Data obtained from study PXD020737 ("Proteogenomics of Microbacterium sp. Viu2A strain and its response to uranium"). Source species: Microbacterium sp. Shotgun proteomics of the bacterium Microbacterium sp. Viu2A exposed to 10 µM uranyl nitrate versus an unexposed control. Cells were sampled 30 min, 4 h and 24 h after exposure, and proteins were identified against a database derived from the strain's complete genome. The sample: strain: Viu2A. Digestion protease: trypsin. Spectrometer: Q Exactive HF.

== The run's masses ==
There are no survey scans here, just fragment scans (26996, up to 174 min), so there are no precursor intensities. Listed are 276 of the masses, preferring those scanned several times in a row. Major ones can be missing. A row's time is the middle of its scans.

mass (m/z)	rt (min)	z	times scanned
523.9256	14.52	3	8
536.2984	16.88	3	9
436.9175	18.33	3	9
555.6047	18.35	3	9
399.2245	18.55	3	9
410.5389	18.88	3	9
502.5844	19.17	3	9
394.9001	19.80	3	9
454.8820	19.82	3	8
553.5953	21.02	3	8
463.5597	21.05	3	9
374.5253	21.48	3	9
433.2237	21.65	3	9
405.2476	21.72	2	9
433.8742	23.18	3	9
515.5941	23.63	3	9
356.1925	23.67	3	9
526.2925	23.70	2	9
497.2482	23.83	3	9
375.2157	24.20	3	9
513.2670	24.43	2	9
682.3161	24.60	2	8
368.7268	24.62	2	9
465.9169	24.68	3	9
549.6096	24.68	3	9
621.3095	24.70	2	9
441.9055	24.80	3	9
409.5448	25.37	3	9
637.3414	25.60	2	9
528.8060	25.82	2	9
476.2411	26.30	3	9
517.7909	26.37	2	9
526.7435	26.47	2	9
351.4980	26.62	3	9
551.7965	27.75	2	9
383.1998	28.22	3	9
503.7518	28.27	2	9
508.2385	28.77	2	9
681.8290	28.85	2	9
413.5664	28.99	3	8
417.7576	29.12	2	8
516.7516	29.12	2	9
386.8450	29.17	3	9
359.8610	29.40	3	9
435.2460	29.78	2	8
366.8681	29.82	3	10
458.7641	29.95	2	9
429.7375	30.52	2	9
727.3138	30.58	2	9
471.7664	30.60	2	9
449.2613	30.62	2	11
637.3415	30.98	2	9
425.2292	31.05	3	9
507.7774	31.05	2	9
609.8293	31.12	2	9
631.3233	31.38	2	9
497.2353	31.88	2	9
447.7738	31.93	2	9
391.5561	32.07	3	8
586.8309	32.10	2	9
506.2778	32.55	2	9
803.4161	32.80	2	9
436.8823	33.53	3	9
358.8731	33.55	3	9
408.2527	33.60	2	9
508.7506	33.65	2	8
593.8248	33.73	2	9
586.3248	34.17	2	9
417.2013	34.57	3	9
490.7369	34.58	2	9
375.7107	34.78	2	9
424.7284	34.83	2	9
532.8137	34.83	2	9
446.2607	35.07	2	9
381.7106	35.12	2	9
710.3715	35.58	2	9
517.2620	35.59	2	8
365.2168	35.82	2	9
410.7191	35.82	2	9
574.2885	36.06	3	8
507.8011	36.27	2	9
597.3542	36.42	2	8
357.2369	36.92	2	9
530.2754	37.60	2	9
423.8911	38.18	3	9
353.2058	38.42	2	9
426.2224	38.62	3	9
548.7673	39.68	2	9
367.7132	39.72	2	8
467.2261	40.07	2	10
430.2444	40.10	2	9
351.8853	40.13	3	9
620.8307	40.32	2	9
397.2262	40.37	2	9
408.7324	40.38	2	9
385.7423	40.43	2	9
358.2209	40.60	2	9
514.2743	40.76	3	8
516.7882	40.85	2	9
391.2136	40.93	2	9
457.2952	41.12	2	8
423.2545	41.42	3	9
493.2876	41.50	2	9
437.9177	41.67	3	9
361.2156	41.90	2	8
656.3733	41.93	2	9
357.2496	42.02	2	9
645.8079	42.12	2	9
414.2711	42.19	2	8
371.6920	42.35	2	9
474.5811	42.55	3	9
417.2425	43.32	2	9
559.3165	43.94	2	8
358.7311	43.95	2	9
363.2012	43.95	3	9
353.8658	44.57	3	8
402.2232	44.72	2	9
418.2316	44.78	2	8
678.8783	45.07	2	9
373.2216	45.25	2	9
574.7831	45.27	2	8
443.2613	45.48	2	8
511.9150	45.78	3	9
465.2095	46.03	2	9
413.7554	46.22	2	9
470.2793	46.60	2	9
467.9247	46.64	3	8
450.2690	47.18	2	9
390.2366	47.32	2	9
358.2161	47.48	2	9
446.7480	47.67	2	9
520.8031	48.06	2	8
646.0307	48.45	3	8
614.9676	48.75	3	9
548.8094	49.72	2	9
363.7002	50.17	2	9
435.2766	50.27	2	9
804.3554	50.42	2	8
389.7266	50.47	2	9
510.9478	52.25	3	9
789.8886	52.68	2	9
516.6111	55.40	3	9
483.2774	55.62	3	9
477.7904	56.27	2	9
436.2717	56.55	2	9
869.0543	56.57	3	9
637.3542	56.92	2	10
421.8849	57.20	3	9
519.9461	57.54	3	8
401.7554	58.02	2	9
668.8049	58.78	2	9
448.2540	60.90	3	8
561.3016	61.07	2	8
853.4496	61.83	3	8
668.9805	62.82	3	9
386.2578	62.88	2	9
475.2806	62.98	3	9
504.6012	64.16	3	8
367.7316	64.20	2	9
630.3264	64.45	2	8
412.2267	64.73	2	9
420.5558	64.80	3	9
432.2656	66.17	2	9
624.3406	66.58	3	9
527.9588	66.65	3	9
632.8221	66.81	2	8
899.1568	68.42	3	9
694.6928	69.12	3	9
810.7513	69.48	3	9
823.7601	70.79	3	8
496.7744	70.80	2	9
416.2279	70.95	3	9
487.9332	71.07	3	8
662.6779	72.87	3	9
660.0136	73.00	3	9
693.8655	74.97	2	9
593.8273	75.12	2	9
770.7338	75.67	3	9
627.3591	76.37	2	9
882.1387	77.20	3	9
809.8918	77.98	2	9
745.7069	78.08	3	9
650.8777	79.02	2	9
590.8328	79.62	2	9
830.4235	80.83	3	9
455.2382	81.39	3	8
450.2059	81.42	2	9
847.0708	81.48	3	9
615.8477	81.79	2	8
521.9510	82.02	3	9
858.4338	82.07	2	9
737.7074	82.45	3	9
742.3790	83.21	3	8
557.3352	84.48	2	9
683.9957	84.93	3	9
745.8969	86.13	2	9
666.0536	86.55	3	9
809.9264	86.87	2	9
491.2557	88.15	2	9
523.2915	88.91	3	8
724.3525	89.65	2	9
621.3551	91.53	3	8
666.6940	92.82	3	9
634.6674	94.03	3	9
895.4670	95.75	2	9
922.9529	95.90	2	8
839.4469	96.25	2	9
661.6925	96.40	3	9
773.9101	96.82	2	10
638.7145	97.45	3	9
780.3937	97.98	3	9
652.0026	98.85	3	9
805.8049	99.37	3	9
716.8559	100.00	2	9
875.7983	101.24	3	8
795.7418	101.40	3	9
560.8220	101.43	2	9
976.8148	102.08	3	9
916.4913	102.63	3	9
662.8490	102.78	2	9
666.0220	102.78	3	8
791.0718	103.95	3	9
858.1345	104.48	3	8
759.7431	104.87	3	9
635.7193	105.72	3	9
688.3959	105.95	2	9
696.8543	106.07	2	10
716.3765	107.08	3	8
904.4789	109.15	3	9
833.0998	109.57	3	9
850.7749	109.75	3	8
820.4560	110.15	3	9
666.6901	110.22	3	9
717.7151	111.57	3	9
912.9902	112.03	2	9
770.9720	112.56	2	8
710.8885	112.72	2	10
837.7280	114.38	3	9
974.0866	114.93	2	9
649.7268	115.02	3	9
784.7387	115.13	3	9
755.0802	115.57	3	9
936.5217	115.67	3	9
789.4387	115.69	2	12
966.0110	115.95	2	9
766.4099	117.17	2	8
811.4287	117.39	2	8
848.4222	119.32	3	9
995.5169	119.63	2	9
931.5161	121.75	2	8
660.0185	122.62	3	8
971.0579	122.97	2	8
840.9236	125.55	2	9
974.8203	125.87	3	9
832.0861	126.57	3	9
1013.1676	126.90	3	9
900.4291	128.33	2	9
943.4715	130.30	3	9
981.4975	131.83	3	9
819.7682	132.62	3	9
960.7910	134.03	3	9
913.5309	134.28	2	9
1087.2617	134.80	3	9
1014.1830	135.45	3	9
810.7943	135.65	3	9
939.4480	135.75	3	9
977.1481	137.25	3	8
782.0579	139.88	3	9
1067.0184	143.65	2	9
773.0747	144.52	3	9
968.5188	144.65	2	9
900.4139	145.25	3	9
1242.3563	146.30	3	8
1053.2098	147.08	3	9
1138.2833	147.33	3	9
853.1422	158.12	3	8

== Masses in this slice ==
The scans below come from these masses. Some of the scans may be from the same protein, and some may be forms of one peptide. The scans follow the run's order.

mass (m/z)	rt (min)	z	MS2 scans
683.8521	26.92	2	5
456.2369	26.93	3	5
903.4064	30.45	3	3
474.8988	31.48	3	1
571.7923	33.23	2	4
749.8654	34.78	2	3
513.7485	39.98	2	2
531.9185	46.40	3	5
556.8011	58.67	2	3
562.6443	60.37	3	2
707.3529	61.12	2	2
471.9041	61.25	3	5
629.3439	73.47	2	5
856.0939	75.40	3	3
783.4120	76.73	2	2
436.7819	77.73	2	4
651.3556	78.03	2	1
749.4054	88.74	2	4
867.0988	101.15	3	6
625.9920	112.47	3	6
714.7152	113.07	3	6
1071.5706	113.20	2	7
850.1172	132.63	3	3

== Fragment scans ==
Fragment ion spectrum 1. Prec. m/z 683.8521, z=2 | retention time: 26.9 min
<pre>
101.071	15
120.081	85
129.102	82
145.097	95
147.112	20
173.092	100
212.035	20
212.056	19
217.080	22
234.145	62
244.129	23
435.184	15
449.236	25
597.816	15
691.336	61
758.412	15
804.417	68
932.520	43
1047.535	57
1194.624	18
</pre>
Possible identities:
1. TAFDKLNQSQSK, 99%
From: Molecular chaperone DnaK (dnaK, A0ACD4B5A9, Microbacterium maritypicum)
Fragment assignments: 173.092 is b2, 145.097 is a2, 120.081 is immonium F, 129.102 is y1-H2O, 804.417 is y7, 234.145 is y2, 691.336 is y6, 1047.535 is y9, 932.520 is y8, 449.236 is y4, 244.129 is int DK, 147.112 is y1, 1194.624 is y10, 435.184 is b4, 597.816 is y10^2, 101.071 is immonium Q

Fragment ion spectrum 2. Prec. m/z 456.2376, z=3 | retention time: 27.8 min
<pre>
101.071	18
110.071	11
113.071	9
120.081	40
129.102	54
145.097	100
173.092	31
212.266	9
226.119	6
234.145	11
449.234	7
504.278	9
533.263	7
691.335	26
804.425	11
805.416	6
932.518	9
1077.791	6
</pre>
Same neutral mass as scan 1, at another charge. The peaks in common include scan 1's b2, y2, y4, y6, y7 and y8.
Possible identities:
1. TAFDKLNQSQSK, 99%
From: Molecular chaperone DnaK (dnaK, A0ACD4B5A9, Microbacterium maritypicum)
Fragment assignments: 145.097 is a2, 129.102 is y1-H2O, 120.081 is immonium F, 173.092 is b2, 691.335 is y6, 101.071 is immonium Q, 234.145 is y2, 804.425 is y7, 504.278 is int FDKL, 932.518 is y8, 449.234 is y4

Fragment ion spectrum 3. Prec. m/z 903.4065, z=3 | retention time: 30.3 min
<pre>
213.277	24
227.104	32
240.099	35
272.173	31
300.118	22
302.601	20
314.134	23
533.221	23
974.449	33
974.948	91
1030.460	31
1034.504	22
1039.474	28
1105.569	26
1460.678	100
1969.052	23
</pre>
Possible identities:
1. TSEQSVEPESSSPEEASSEETTKPR, 90%
From: 1-acyl-sn-glycerol-3-phosphate acyltransferase (NMQ05_10675, A0ACD4B290, Microbacterium maritypicum)
Fragment assignments: 1460.678 is y13, 974.449 is y18^2, 227.104 is int EP, 272.173 is y2, 1030.460 is y19-NH3^2, 1105.569 is y10, 533.221 is b5, 314.134 is int PES, 1034.504 is y9, 300.118 is b3-H2O

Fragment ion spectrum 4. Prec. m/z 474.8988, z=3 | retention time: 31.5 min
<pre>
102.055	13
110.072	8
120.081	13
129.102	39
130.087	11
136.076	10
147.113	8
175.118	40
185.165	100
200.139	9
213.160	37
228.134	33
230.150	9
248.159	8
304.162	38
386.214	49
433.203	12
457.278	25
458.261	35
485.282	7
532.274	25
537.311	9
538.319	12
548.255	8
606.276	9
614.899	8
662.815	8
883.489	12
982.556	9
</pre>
Possible identities:
1. VIDRDYEVEER, 99%
From: NAD kinase (NMQ05_06775, A0ACD4B9Y3, Microbacterium maritypicum)
Fragment assignments: 185.165 is a2, 175.118 is y1, 304.162 is y2, 213.160 is b2, 532.274 is y4, 102.055 is immonium E, 433.203 is y3, 136.076 is immonium Y, 548.255 is y8^2

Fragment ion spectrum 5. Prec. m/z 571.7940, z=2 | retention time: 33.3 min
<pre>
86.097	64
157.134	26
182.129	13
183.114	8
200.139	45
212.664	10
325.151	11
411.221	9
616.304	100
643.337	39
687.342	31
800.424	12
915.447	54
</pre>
Possible identities:
1. QVDLAPGESAR, 90%
From: Glycoside hydrolase family 3 C-terminal domain-containing protein (NMQ05_01810, A0ACD4B782, Microbacterium maritypicum)
Fragment assignments: 616.304 is y6, 86.097 is immonium L/I, 915.447 is y9, 200.139 is a2, 687.342 is y7, 800.424 is y8, 325.151 is b3-H2O

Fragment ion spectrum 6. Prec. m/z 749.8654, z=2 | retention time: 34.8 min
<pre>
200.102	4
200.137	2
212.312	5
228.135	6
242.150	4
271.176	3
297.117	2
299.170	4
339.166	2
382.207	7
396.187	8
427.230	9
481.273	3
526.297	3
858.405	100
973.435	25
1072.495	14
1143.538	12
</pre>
Possible identities:
1. GGIQAVDPGQNEASR, 90%
From: ABC transporter permease subunit (F6W70_11665, A0AAD3X0I1, Microbacterium maritypicum)
Fragment assignments: 858.405 is y8, 973.435 is y9, 1072.495 is y10, 1143.538 is y11, 427.230 is b5, 228.135 is b3, 299.170 is int GIQ, 242.150 is int IQ, 200.102 is int QA, 526.297 is b6, 200.137 is a3, 339.166 is b4-NH3

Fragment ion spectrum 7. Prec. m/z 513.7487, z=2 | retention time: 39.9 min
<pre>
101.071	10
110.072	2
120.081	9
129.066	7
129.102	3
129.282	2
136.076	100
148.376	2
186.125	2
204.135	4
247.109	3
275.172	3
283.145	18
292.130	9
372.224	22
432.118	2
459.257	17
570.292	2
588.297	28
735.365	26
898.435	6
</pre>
Possible identities:
1. GAYFESPAGK, 99%
From: 1,2-phenylacetyl-CoA epoxidase subunit B (paaB, A0ACD4B9L8, Microbacterium maritypicum)
Fragment assignments: 136.076 is immonium Y, 588.297 is y6, 735.365 is y7, 372.224 is y4, 459.257 is y5, 101.071 is a2, 120.081 is immonium F, 292.130 is b3, 129.066 is b2, 898.435 is y8, 204.135 is y2, 275.172 is y3, 129.102 is y1-H2O, 570.292 is y6-H2O, 186.125 is y2-H2O

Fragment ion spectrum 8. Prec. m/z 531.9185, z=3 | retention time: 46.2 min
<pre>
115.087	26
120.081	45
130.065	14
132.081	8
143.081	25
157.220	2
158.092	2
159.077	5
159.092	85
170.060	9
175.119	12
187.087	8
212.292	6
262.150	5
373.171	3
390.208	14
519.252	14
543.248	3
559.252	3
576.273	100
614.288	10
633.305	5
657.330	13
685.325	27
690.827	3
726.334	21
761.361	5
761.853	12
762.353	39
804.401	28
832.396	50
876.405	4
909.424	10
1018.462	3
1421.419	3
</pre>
Possible identities:
1. AAADREAFWGEQSR, 99%
From: Acetyl-coenzyme A synthetase (acsA, A0A4Y4B1X9, Microbacterium maritypicum)
Fragment assignments: 576.273 is y5, 159.092 is immonium W, 832.396 is b8, 120.081 is immonium F, 762.353 is y6, 804.401 is a8, 685.325 is b7, 115.087 is a2, 143.081 is b2, 726.334 is y12^2, 390.208 is y3, 519.252 is y4, 657.330 is a7, 761.853 is y13^2, 175.119 is y1, 909.424 is y7, 614.288 is b6, 633.305 is y10^2, 262.150 is y2, 373.171 is y6-NH3^2, 1018.462 is b9, 559.252 is y5-NH3, 158.092 is y1-NH3

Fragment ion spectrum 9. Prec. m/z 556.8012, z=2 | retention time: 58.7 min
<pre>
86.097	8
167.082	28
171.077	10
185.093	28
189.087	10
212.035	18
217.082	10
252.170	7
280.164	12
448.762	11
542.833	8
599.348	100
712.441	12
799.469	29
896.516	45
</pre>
Possible identities:
1. TDPSLPEVVR, 90%
From: M20/M25/M40 family metallo-hydrolase (NMQ05_09200, A0ACD4BAY0, Microbacterium maritypicum)
Fragment assignments: 599.348 is y5, 896.516 is y8, 799.469 is y7, 185.093 is int PS, 167.082 is int PS-H2O, 712.441 is y6, 448.762 is y8^2, 189.087 is a2, 217.082 is b2, 86.097 is immonium L/I

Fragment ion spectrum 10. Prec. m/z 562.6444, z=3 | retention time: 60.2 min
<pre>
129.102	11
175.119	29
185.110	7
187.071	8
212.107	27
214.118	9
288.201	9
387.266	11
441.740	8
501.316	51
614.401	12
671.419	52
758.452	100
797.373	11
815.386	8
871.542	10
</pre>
Possible identities:
1. QATKEAGEISGLNVLR, 99%
From: Molecular chaperone DnaK (dnaK, A0ACD4B5A9, Microbacterium maritypicum)
Fragment assignments: 758.452 is y7, 671.419 is y6, 501.316 is y4, 175.119 is y1, 614.401 is y5, 387.266 is y3, 797.373 is b8-H2O, 871.542 is y8, 214.118 is int NV, 288.201 is y2, 815.386 is b8, 187.071 is int GE

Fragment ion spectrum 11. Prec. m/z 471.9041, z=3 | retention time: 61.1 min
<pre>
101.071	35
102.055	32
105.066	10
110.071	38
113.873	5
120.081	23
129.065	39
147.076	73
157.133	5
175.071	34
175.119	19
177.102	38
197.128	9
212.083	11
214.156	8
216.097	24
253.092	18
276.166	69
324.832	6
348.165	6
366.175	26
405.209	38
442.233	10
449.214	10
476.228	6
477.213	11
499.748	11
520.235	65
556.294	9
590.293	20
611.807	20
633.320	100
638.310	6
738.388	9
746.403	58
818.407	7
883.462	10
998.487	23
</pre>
Possible identities:
1. SSQIDHLLDETR, 99%
From: Acetyl-coenzyme A synthetase (acsA, A0A4Y4B1X9, Microbacterium maritypicum)
Fragment assignments: 633.320 is y5, 147.076 is a2, 276.166 is y2, 520.235 is y4, 746.403 is y6, 110.071 is immonium H, 405.209 is y3, 101.071 is immonium Q, 175.071 is b2, 102.055 is immonium E, 366.175 is int IDH, 216.097 is int SQ, 998.487 is y8, 611.807 is y10-NH3^2, 175.119 is y1, 253.092 is int DH, 499.748 is y8^2, 442.233 is y7^2, 883.462 is y7, 556.294 is y9^2

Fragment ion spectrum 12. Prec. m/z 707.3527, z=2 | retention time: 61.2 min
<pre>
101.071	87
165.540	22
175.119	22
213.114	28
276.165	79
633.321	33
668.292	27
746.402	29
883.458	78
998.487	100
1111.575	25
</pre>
The same neutral mass as scan 11, in a different charge state and at about the same time. Recurring here: that scan's y1, y2, y5, y6, y7 and y8.
Possible identities:
1. SSQIDHLLDETR, 99%
From: Acetyl-coenzyme A synthetase (acsA, A0A4Y4B1X9, Microbacterium maritypicum)
Fragment assignments: 998.487 is y8, 101.071 is immonium Q, 276.165 is y2, 883.458 is y7, 633.321 is y5, 746.402 is y6, 668.292 is b6, 1111.575 is y9, 175.119 is y1

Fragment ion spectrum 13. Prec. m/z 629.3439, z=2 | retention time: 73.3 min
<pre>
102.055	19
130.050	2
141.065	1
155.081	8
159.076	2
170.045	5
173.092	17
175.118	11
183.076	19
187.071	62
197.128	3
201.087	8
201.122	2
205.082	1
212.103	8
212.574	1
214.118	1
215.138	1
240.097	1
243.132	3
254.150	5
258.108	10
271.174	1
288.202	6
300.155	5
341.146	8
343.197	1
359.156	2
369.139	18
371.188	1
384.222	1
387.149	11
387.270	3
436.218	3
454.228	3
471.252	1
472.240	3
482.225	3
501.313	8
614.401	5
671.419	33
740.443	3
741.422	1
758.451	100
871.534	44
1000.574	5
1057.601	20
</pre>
Compared with scan 10, this peptide measures about 428.24 Da lighter. Shared peaks include scan 10's y1, y2, y3, y4, y5, y6, y7 and y8. Shifted by that mass: that scan's b8 to 387.149 (b4 here).
Possible identities:
1. EAGEISGLNVLR, 99%
From: Molecular chaperone DnaK (dnaK, A0ACD4B5A9, Microbacterium maritypicum)
Fragment assignments: 758.451 is y7, 187.071 is int GE, 871.534 is y8, 671.419 is y6, 1057.601 is y10, 183.076 is b2-H2O, 102.055 is a1, 369.139 is b4-H2O, 173.092 is a2, 175.118 is y1, 387.149 is b4, 258.108 is b3, 201.087 is b2, 501.313 is y4, 288.202 is y2, 300.155 is int GEI, 614.401 is y5, 1000.574 is y9, 740.443 is y7-H2O, 243.132 is int EI, 387.270 is y3, 482.225 is b5-H2O, 201.122 is int IS, 359.156 is a4, 159.076 is int GE-CO, 741.422 is y7-NH3, 240.097 is b3-H2O, 384.222 is int GLNV, 214.118 is int NV, 271.174 is y2-NH3, 215.138 is int EI-CO

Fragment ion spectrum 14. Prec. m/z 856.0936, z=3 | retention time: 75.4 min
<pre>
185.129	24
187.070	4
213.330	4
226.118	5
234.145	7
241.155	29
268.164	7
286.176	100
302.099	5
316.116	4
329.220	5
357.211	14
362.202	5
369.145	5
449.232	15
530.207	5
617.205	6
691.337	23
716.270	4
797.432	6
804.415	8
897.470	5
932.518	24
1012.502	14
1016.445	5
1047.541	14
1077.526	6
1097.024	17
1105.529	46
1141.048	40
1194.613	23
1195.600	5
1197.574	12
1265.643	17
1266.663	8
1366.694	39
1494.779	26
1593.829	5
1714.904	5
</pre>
Against scan 2, the neutral mass is about 1199.57 Da heavier. Recurring here: that scan's y2, y4, y6, y7 and y8.
Possible identities:
1. TALAGEDDEAVKTAFDKLNQSQSK, 99%
From: Molecular chaperone DnaK (dnaK, A0ACD4B5A9, Microbacterium maritypicum)
Fragment assignments: 286.176 is b3, 1105.529 is y20^2, 1141.048 is y21^2, 1366.694 is y12, 1494.779 is y13, 185.129 is int AL, 932.518 is y8, 1194.613 is y10, 691.337 is y6, 1265.643 is y11, 1097.024 is y20-NH3^2, 449.232 is y4, 357.211 is b4, 1012.502 is y18^2, 1047.541 is y9, 1197.574 is y22^2, 804.415 is y7, 268.164 is b3-H2O, 234.145 is y2, 797.432 is y14^2, 329.220 is a4, 362.202 is y3, 897.470 is y16^2, 302.099 is int GED, 187.070 is int GE

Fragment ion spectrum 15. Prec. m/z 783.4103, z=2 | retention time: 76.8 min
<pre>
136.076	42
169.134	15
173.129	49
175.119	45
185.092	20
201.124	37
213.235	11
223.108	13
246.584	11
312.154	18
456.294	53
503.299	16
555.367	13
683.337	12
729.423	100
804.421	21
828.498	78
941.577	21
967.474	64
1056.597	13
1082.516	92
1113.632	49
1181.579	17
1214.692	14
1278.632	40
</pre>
Possible identities:
1. YSTTGDLVSSVPLAR, 99%
From: DUF7507 domain-containing protein (PWF71_06185, A0AAJ5VDF2, Microbacterium maritypicum)
Fragment assignments: 729.423 is y7, 828.498 is y8, 456.294 is y4, 1113.632 is y11, 175.119 is y1, 136.076 is immonium Y, 941.577 is y9, 1214.692 is y12, 555.367 is y5, 223.108 is a2, 1056.597 is y10
Probably mixed in: SLSPVDYDSVAASVR, charge 2, m/z 783.39; its peaks: 201.124 is b2, 503.299 is y5, 804.421 is y8, 1082.516 is y10, 1181.579 is y11, 1278.632 is y12

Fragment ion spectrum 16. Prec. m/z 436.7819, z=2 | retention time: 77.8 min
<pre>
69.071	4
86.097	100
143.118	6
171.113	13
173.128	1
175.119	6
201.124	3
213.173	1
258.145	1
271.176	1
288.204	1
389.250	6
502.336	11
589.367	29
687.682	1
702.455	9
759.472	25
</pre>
Possible identities:
1. IGLSLTLR, 99%
From: Aspartate ammonia-lyase (aspA, A0A4Y4B858, Microbacterium maritypicum)
Fragment assignments: 86.097 is immonium L/I, 589.367 is y5, 759.472 is y7, 171.113 is b2, 502.336 is y4, 702.455 is y6, 175.119 is y1, 143.118 is a2, 389.250 is y3, 201.124 is int LS, 173.128 is int LS-CO, 271.176 is y2-NH3, 258.145 is int GLS, 288.204 is y2

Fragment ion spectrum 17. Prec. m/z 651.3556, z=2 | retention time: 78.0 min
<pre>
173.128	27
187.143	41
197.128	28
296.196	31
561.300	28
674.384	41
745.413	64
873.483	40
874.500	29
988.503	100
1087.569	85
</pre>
Possible identities:
1. ITVDQALEASVR, 99%
From: Amidohydrolase family protein (F6W70_07970, A0AAD3X5D4, Microbacterium maritypicum)
Fragment assignments: 988.503 is y9, 1087.569 is y10, 745.413 is y7, 674.384 is y6, 187.143 is a2, 873.483 is y8, 296.196 is b3-H2O, 197.128 is b2-H2O, 561.300 is y5

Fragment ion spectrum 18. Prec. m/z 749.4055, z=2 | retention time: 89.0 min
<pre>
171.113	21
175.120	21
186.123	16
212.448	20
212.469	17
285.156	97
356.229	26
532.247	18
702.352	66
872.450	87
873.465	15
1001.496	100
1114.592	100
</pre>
Possible identities:
1. VANVLEGLGIGQGDR, 99%
From: Acetyl-coenzyme A synthetase (acsA, A0A4Y4B1X9, Microbacterium maritypicum)
Fragment assignments: 1001.496 is y10, 1114.592 is y11, 285.156 is b3, 872.450 is y9, 702.352 is y7, 171.113 is b2, 175.120 is y1, 532.247 is y5

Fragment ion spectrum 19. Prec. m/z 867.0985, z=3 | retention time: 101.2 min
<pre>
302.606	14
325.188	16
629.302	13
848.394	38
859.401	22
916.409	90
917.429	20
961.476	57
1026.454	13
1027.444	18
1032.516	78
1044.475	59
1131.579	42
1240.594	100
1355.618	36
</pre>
Possible identities:
1. FYHLDTAIAVLDPVQGTENGGPER, 90%
From: Amidinotransferase (F6W70_01740, A0A4Y4BAQ2, Microbacterium maritypicum)
Fragment assignments: 1240.594 is y12, 916.409 is y9, 1032.516 is b9, 1044.475 is y10, 961.476 is b8, 1131.579 is b10, 848.394 is b7, 1355.618 is y13, 859.401 is y8, 1027.444 is y10-NH3, 325.188 is int PVQ, 1026.454 is y10-H2O, 629.302 is y6

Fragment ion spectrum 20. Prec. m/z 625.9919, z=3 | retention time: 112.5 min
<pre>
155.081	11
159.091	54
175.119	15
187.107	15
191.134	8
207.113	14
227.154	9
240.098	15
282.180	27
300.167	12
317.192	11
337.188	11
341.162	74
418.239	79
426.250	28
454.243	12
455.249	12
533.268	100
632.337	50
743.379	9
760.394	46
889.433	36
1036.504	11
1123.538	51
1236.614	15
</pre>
Possible identities:
1. VSIPGWISFEQVDTAAR, 99%
From: HU family DNA-binding protein (NMQ05_17290, A0ACD4B633, Microbacterium maritypicum)
Fragment assignments: 533.268 is y5, 418.239 is y4, 341.162 is int PGW, 159.091 is immonium W, 1123.538 is y10, 632.337 is y6, 760.394 is y7, 889.433 is y8, 282.180 is b3-H2O, 187.107 is b2, 175.119 is y1, 1236.614 is y11, 300.167 is y3-NH3, 454.243 is int IPGW, 317.192 is y3, 155.081 is int PG, 1036.504 is y9

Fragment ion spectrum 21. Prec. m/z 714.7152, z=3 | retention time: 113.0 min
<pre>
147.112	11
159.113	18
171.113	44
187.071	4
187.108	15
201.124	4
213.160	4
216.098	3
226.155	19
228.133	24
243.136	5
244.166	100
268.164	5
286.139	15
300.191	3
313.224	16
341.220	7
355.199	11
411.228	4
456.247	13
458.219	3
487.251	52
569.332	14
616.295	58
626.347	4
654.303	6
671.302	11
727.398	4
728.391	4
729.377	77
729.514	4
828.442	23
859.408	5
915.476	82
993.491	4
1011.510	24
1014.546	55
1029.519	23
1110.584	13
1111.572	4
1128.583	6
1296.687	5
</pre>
Possible identities:
1. AVGIDLGTTNSVVSVLEGGEPK, 99%
From: Molecular chaperone DnaK (dnaK, A0ACD4B5A9, Microbacterium maritypicum)
Fragment assignments: 244.166 is y2, 915.476 is y9, 729.377 is y7, 616.295 is y6, 1014.546 is y10, 487.251 is y5, 171.113 is b2, 228.133 is b3, 1011.510 is b11-H2O, 828.442 is b9, 1029.519 is b11, 226.155 is y2-H2O, 313.224 is a4, 286.139 is int GID, 187.108 is y3^2, 569.332 is b6, 1110.584 is b12-H2O, 456.247 is b5, 355.199 is y3-H2O, 147.112 is y1, 341.220 is b4, 1128.583 is b12, 243.136 is int LE, 1296.687 is b14-H2O, 1111.572 is b12-NH3, 626.347 is b7, 727.398 is b8, 187.071 is int EG, 213.160 is int VL, 216.098 is int TN, 300.191 is int SVL

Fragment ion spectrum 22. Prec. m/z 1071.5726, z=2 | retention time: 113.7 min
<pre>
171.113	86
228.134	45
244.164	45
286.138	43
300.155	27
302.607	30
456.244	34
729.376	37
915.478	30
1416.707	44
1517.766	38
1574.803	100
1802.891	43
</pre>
Same neutral mass as scan 21, at another charge. The peaks in common include scan 21's b2, b3, b5, y2, y7 and y9.
Possible identities:
1. AVGIDLGTTNSVVSVLEGGEPK, 90%
From: Molecular chaperone DnaK (dnaK, A0ACD4B5A9, Microbacterium maritypicum)
Fragment assignments: 171.113 is b2, 228.134 is b3, 244.164 is y2, 286.138 is int GID, 729.376 is y7, 456.244 is b5, 915.478 is y9, 300.155 is int LEG

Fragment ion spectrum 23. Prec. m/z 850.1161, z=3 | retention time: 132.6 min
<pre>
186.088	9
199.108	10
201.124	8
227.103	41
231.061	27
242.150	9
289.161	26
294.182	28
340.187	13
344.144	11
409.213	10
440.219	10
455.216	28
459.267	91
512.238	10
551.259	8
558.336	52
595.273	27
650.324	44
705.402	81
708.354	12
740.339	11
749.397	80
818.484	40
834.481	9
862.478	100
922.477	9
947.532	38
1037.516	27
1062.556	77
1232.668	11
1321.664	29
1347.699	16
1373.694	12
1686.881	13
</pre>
Possible identities:
1. IHDGQVVIPELDGLDELFVGINR, 99%
From: Glutamine--fructose-6-phosphate aminotransferase [isomerizing] (glmS, A0AAD3ZYG9, Microbacterium maritypicum)
Fragment assignments: 862.478 is b8, 459.267 is y4, 705.402 is y6, 749.397 is b7, 1062.556 is y9, 558.336 is y5, 650.324 is b6, 227.103 is int PE, 818.484 is y7, 947.532 is y8, 455.216 is int PELD, 289.161 is y2, 1347.699 is y12, 340.187 is int IPE, 1686.881 is y15, 1373.694 is b13, 1232.668 is y11, 199.108 is int PE-CO, 512.238 is int PELDG, 834.481 is a8, 186.088 is int GQ, 922.477 is b17^2, 551.259 is b5

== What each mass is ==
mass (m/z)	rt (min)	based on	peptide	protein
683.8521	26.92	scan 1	TAFDKLNQSQSK	dnaK
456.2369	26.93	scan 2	TAFDKLNQSQSK	dnaK
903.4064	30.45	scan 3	TSEQSVEPESSSPEEASSEETTKPR	1-acyl-sn-glycerol-3-phosphate acyltransferase (A0ACD4B290)
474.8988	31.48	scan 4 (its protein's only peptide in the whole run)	VIDRDYEVEER	NAD kinase (A0ACD4B9Y3) (rests on one peptide)
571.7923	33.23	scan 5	QVDLAPGESAR	Glycoside hydrolase family 3 C-terminal domain-containing protein (A0ACD4B782)
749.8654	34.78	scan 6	GGIQAVDPGQNEASR	ABC transporter permease subunit (A0AAD3X0I1)
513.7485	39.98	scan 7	GAYFESPAGK	paaB
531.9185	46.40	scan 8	AAADREAFWGEQSR	acsA
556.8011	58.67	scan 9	TDPSLPEVVR	M20/M25/M40 family metallo-hydrolase (A0ACD4BAY0)
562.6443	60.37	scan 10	QATKEAGEISGLNVLR	dnaK
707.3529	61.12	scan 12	SSQIDHLLDETR	acsA
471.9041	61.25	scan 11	SSQIDHLLDETR	acsA
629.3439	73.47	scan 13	EAGEISGLNVLR	dnaK
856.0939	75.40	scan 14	TALAGEDDEAVKTAFDKLNQSQSK	dnaK
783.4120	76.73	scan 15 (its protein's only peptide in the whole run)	YSTTGDLVSSVPLAR	DUF7507 domain-containing protein (A0AAJ5VDF2) (rests on one peptide)
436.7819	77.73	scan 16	IGLSLTLR	aspA
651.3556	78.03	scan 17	ITVDQALEASVR	Amidohydrolase family protein (A0AAD3X5D4)
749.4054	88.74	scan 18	VANVLEGLGIGQGDR	acsA
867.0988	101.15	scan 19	FYHLDTAIAVLDPVQGTENGGPER	Amidinotransferase (A0A4Y4BAQ2)
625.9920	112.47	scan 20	VSIPGWISFEQVDTAAR	HU family DNA-binding protein (A0ACD4B633)
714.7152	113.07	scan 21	AVGIDLGTTNSVVSVLEGGEPK	dnaK
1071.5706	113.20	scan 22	AVGIDLGTTNSVVSVLEGGEPK	dnaK
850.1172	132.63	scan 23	IHDGQVVIPELDGLDELFVGINR	glmS

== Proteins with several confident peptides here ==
- Scans 1, 2, 10, 13, 14, 21 and 22: 5 peptides of Molecular chaperone DnaK (dnaK, A0ACD4B5A9, Microbacterium maritypicum). These scans cover residues 4-25, 128-143 and 550-573 of its 621 residues.
- Scans 8, 11, 12 and 18: 3 peptides of Acetyl-coenzyme A synthetase (acsA, A0A4Y4B1X9, Microbacterium maritypicum). These scans cover residues 2-13, 35-48 and 122-136 of its 655 residues.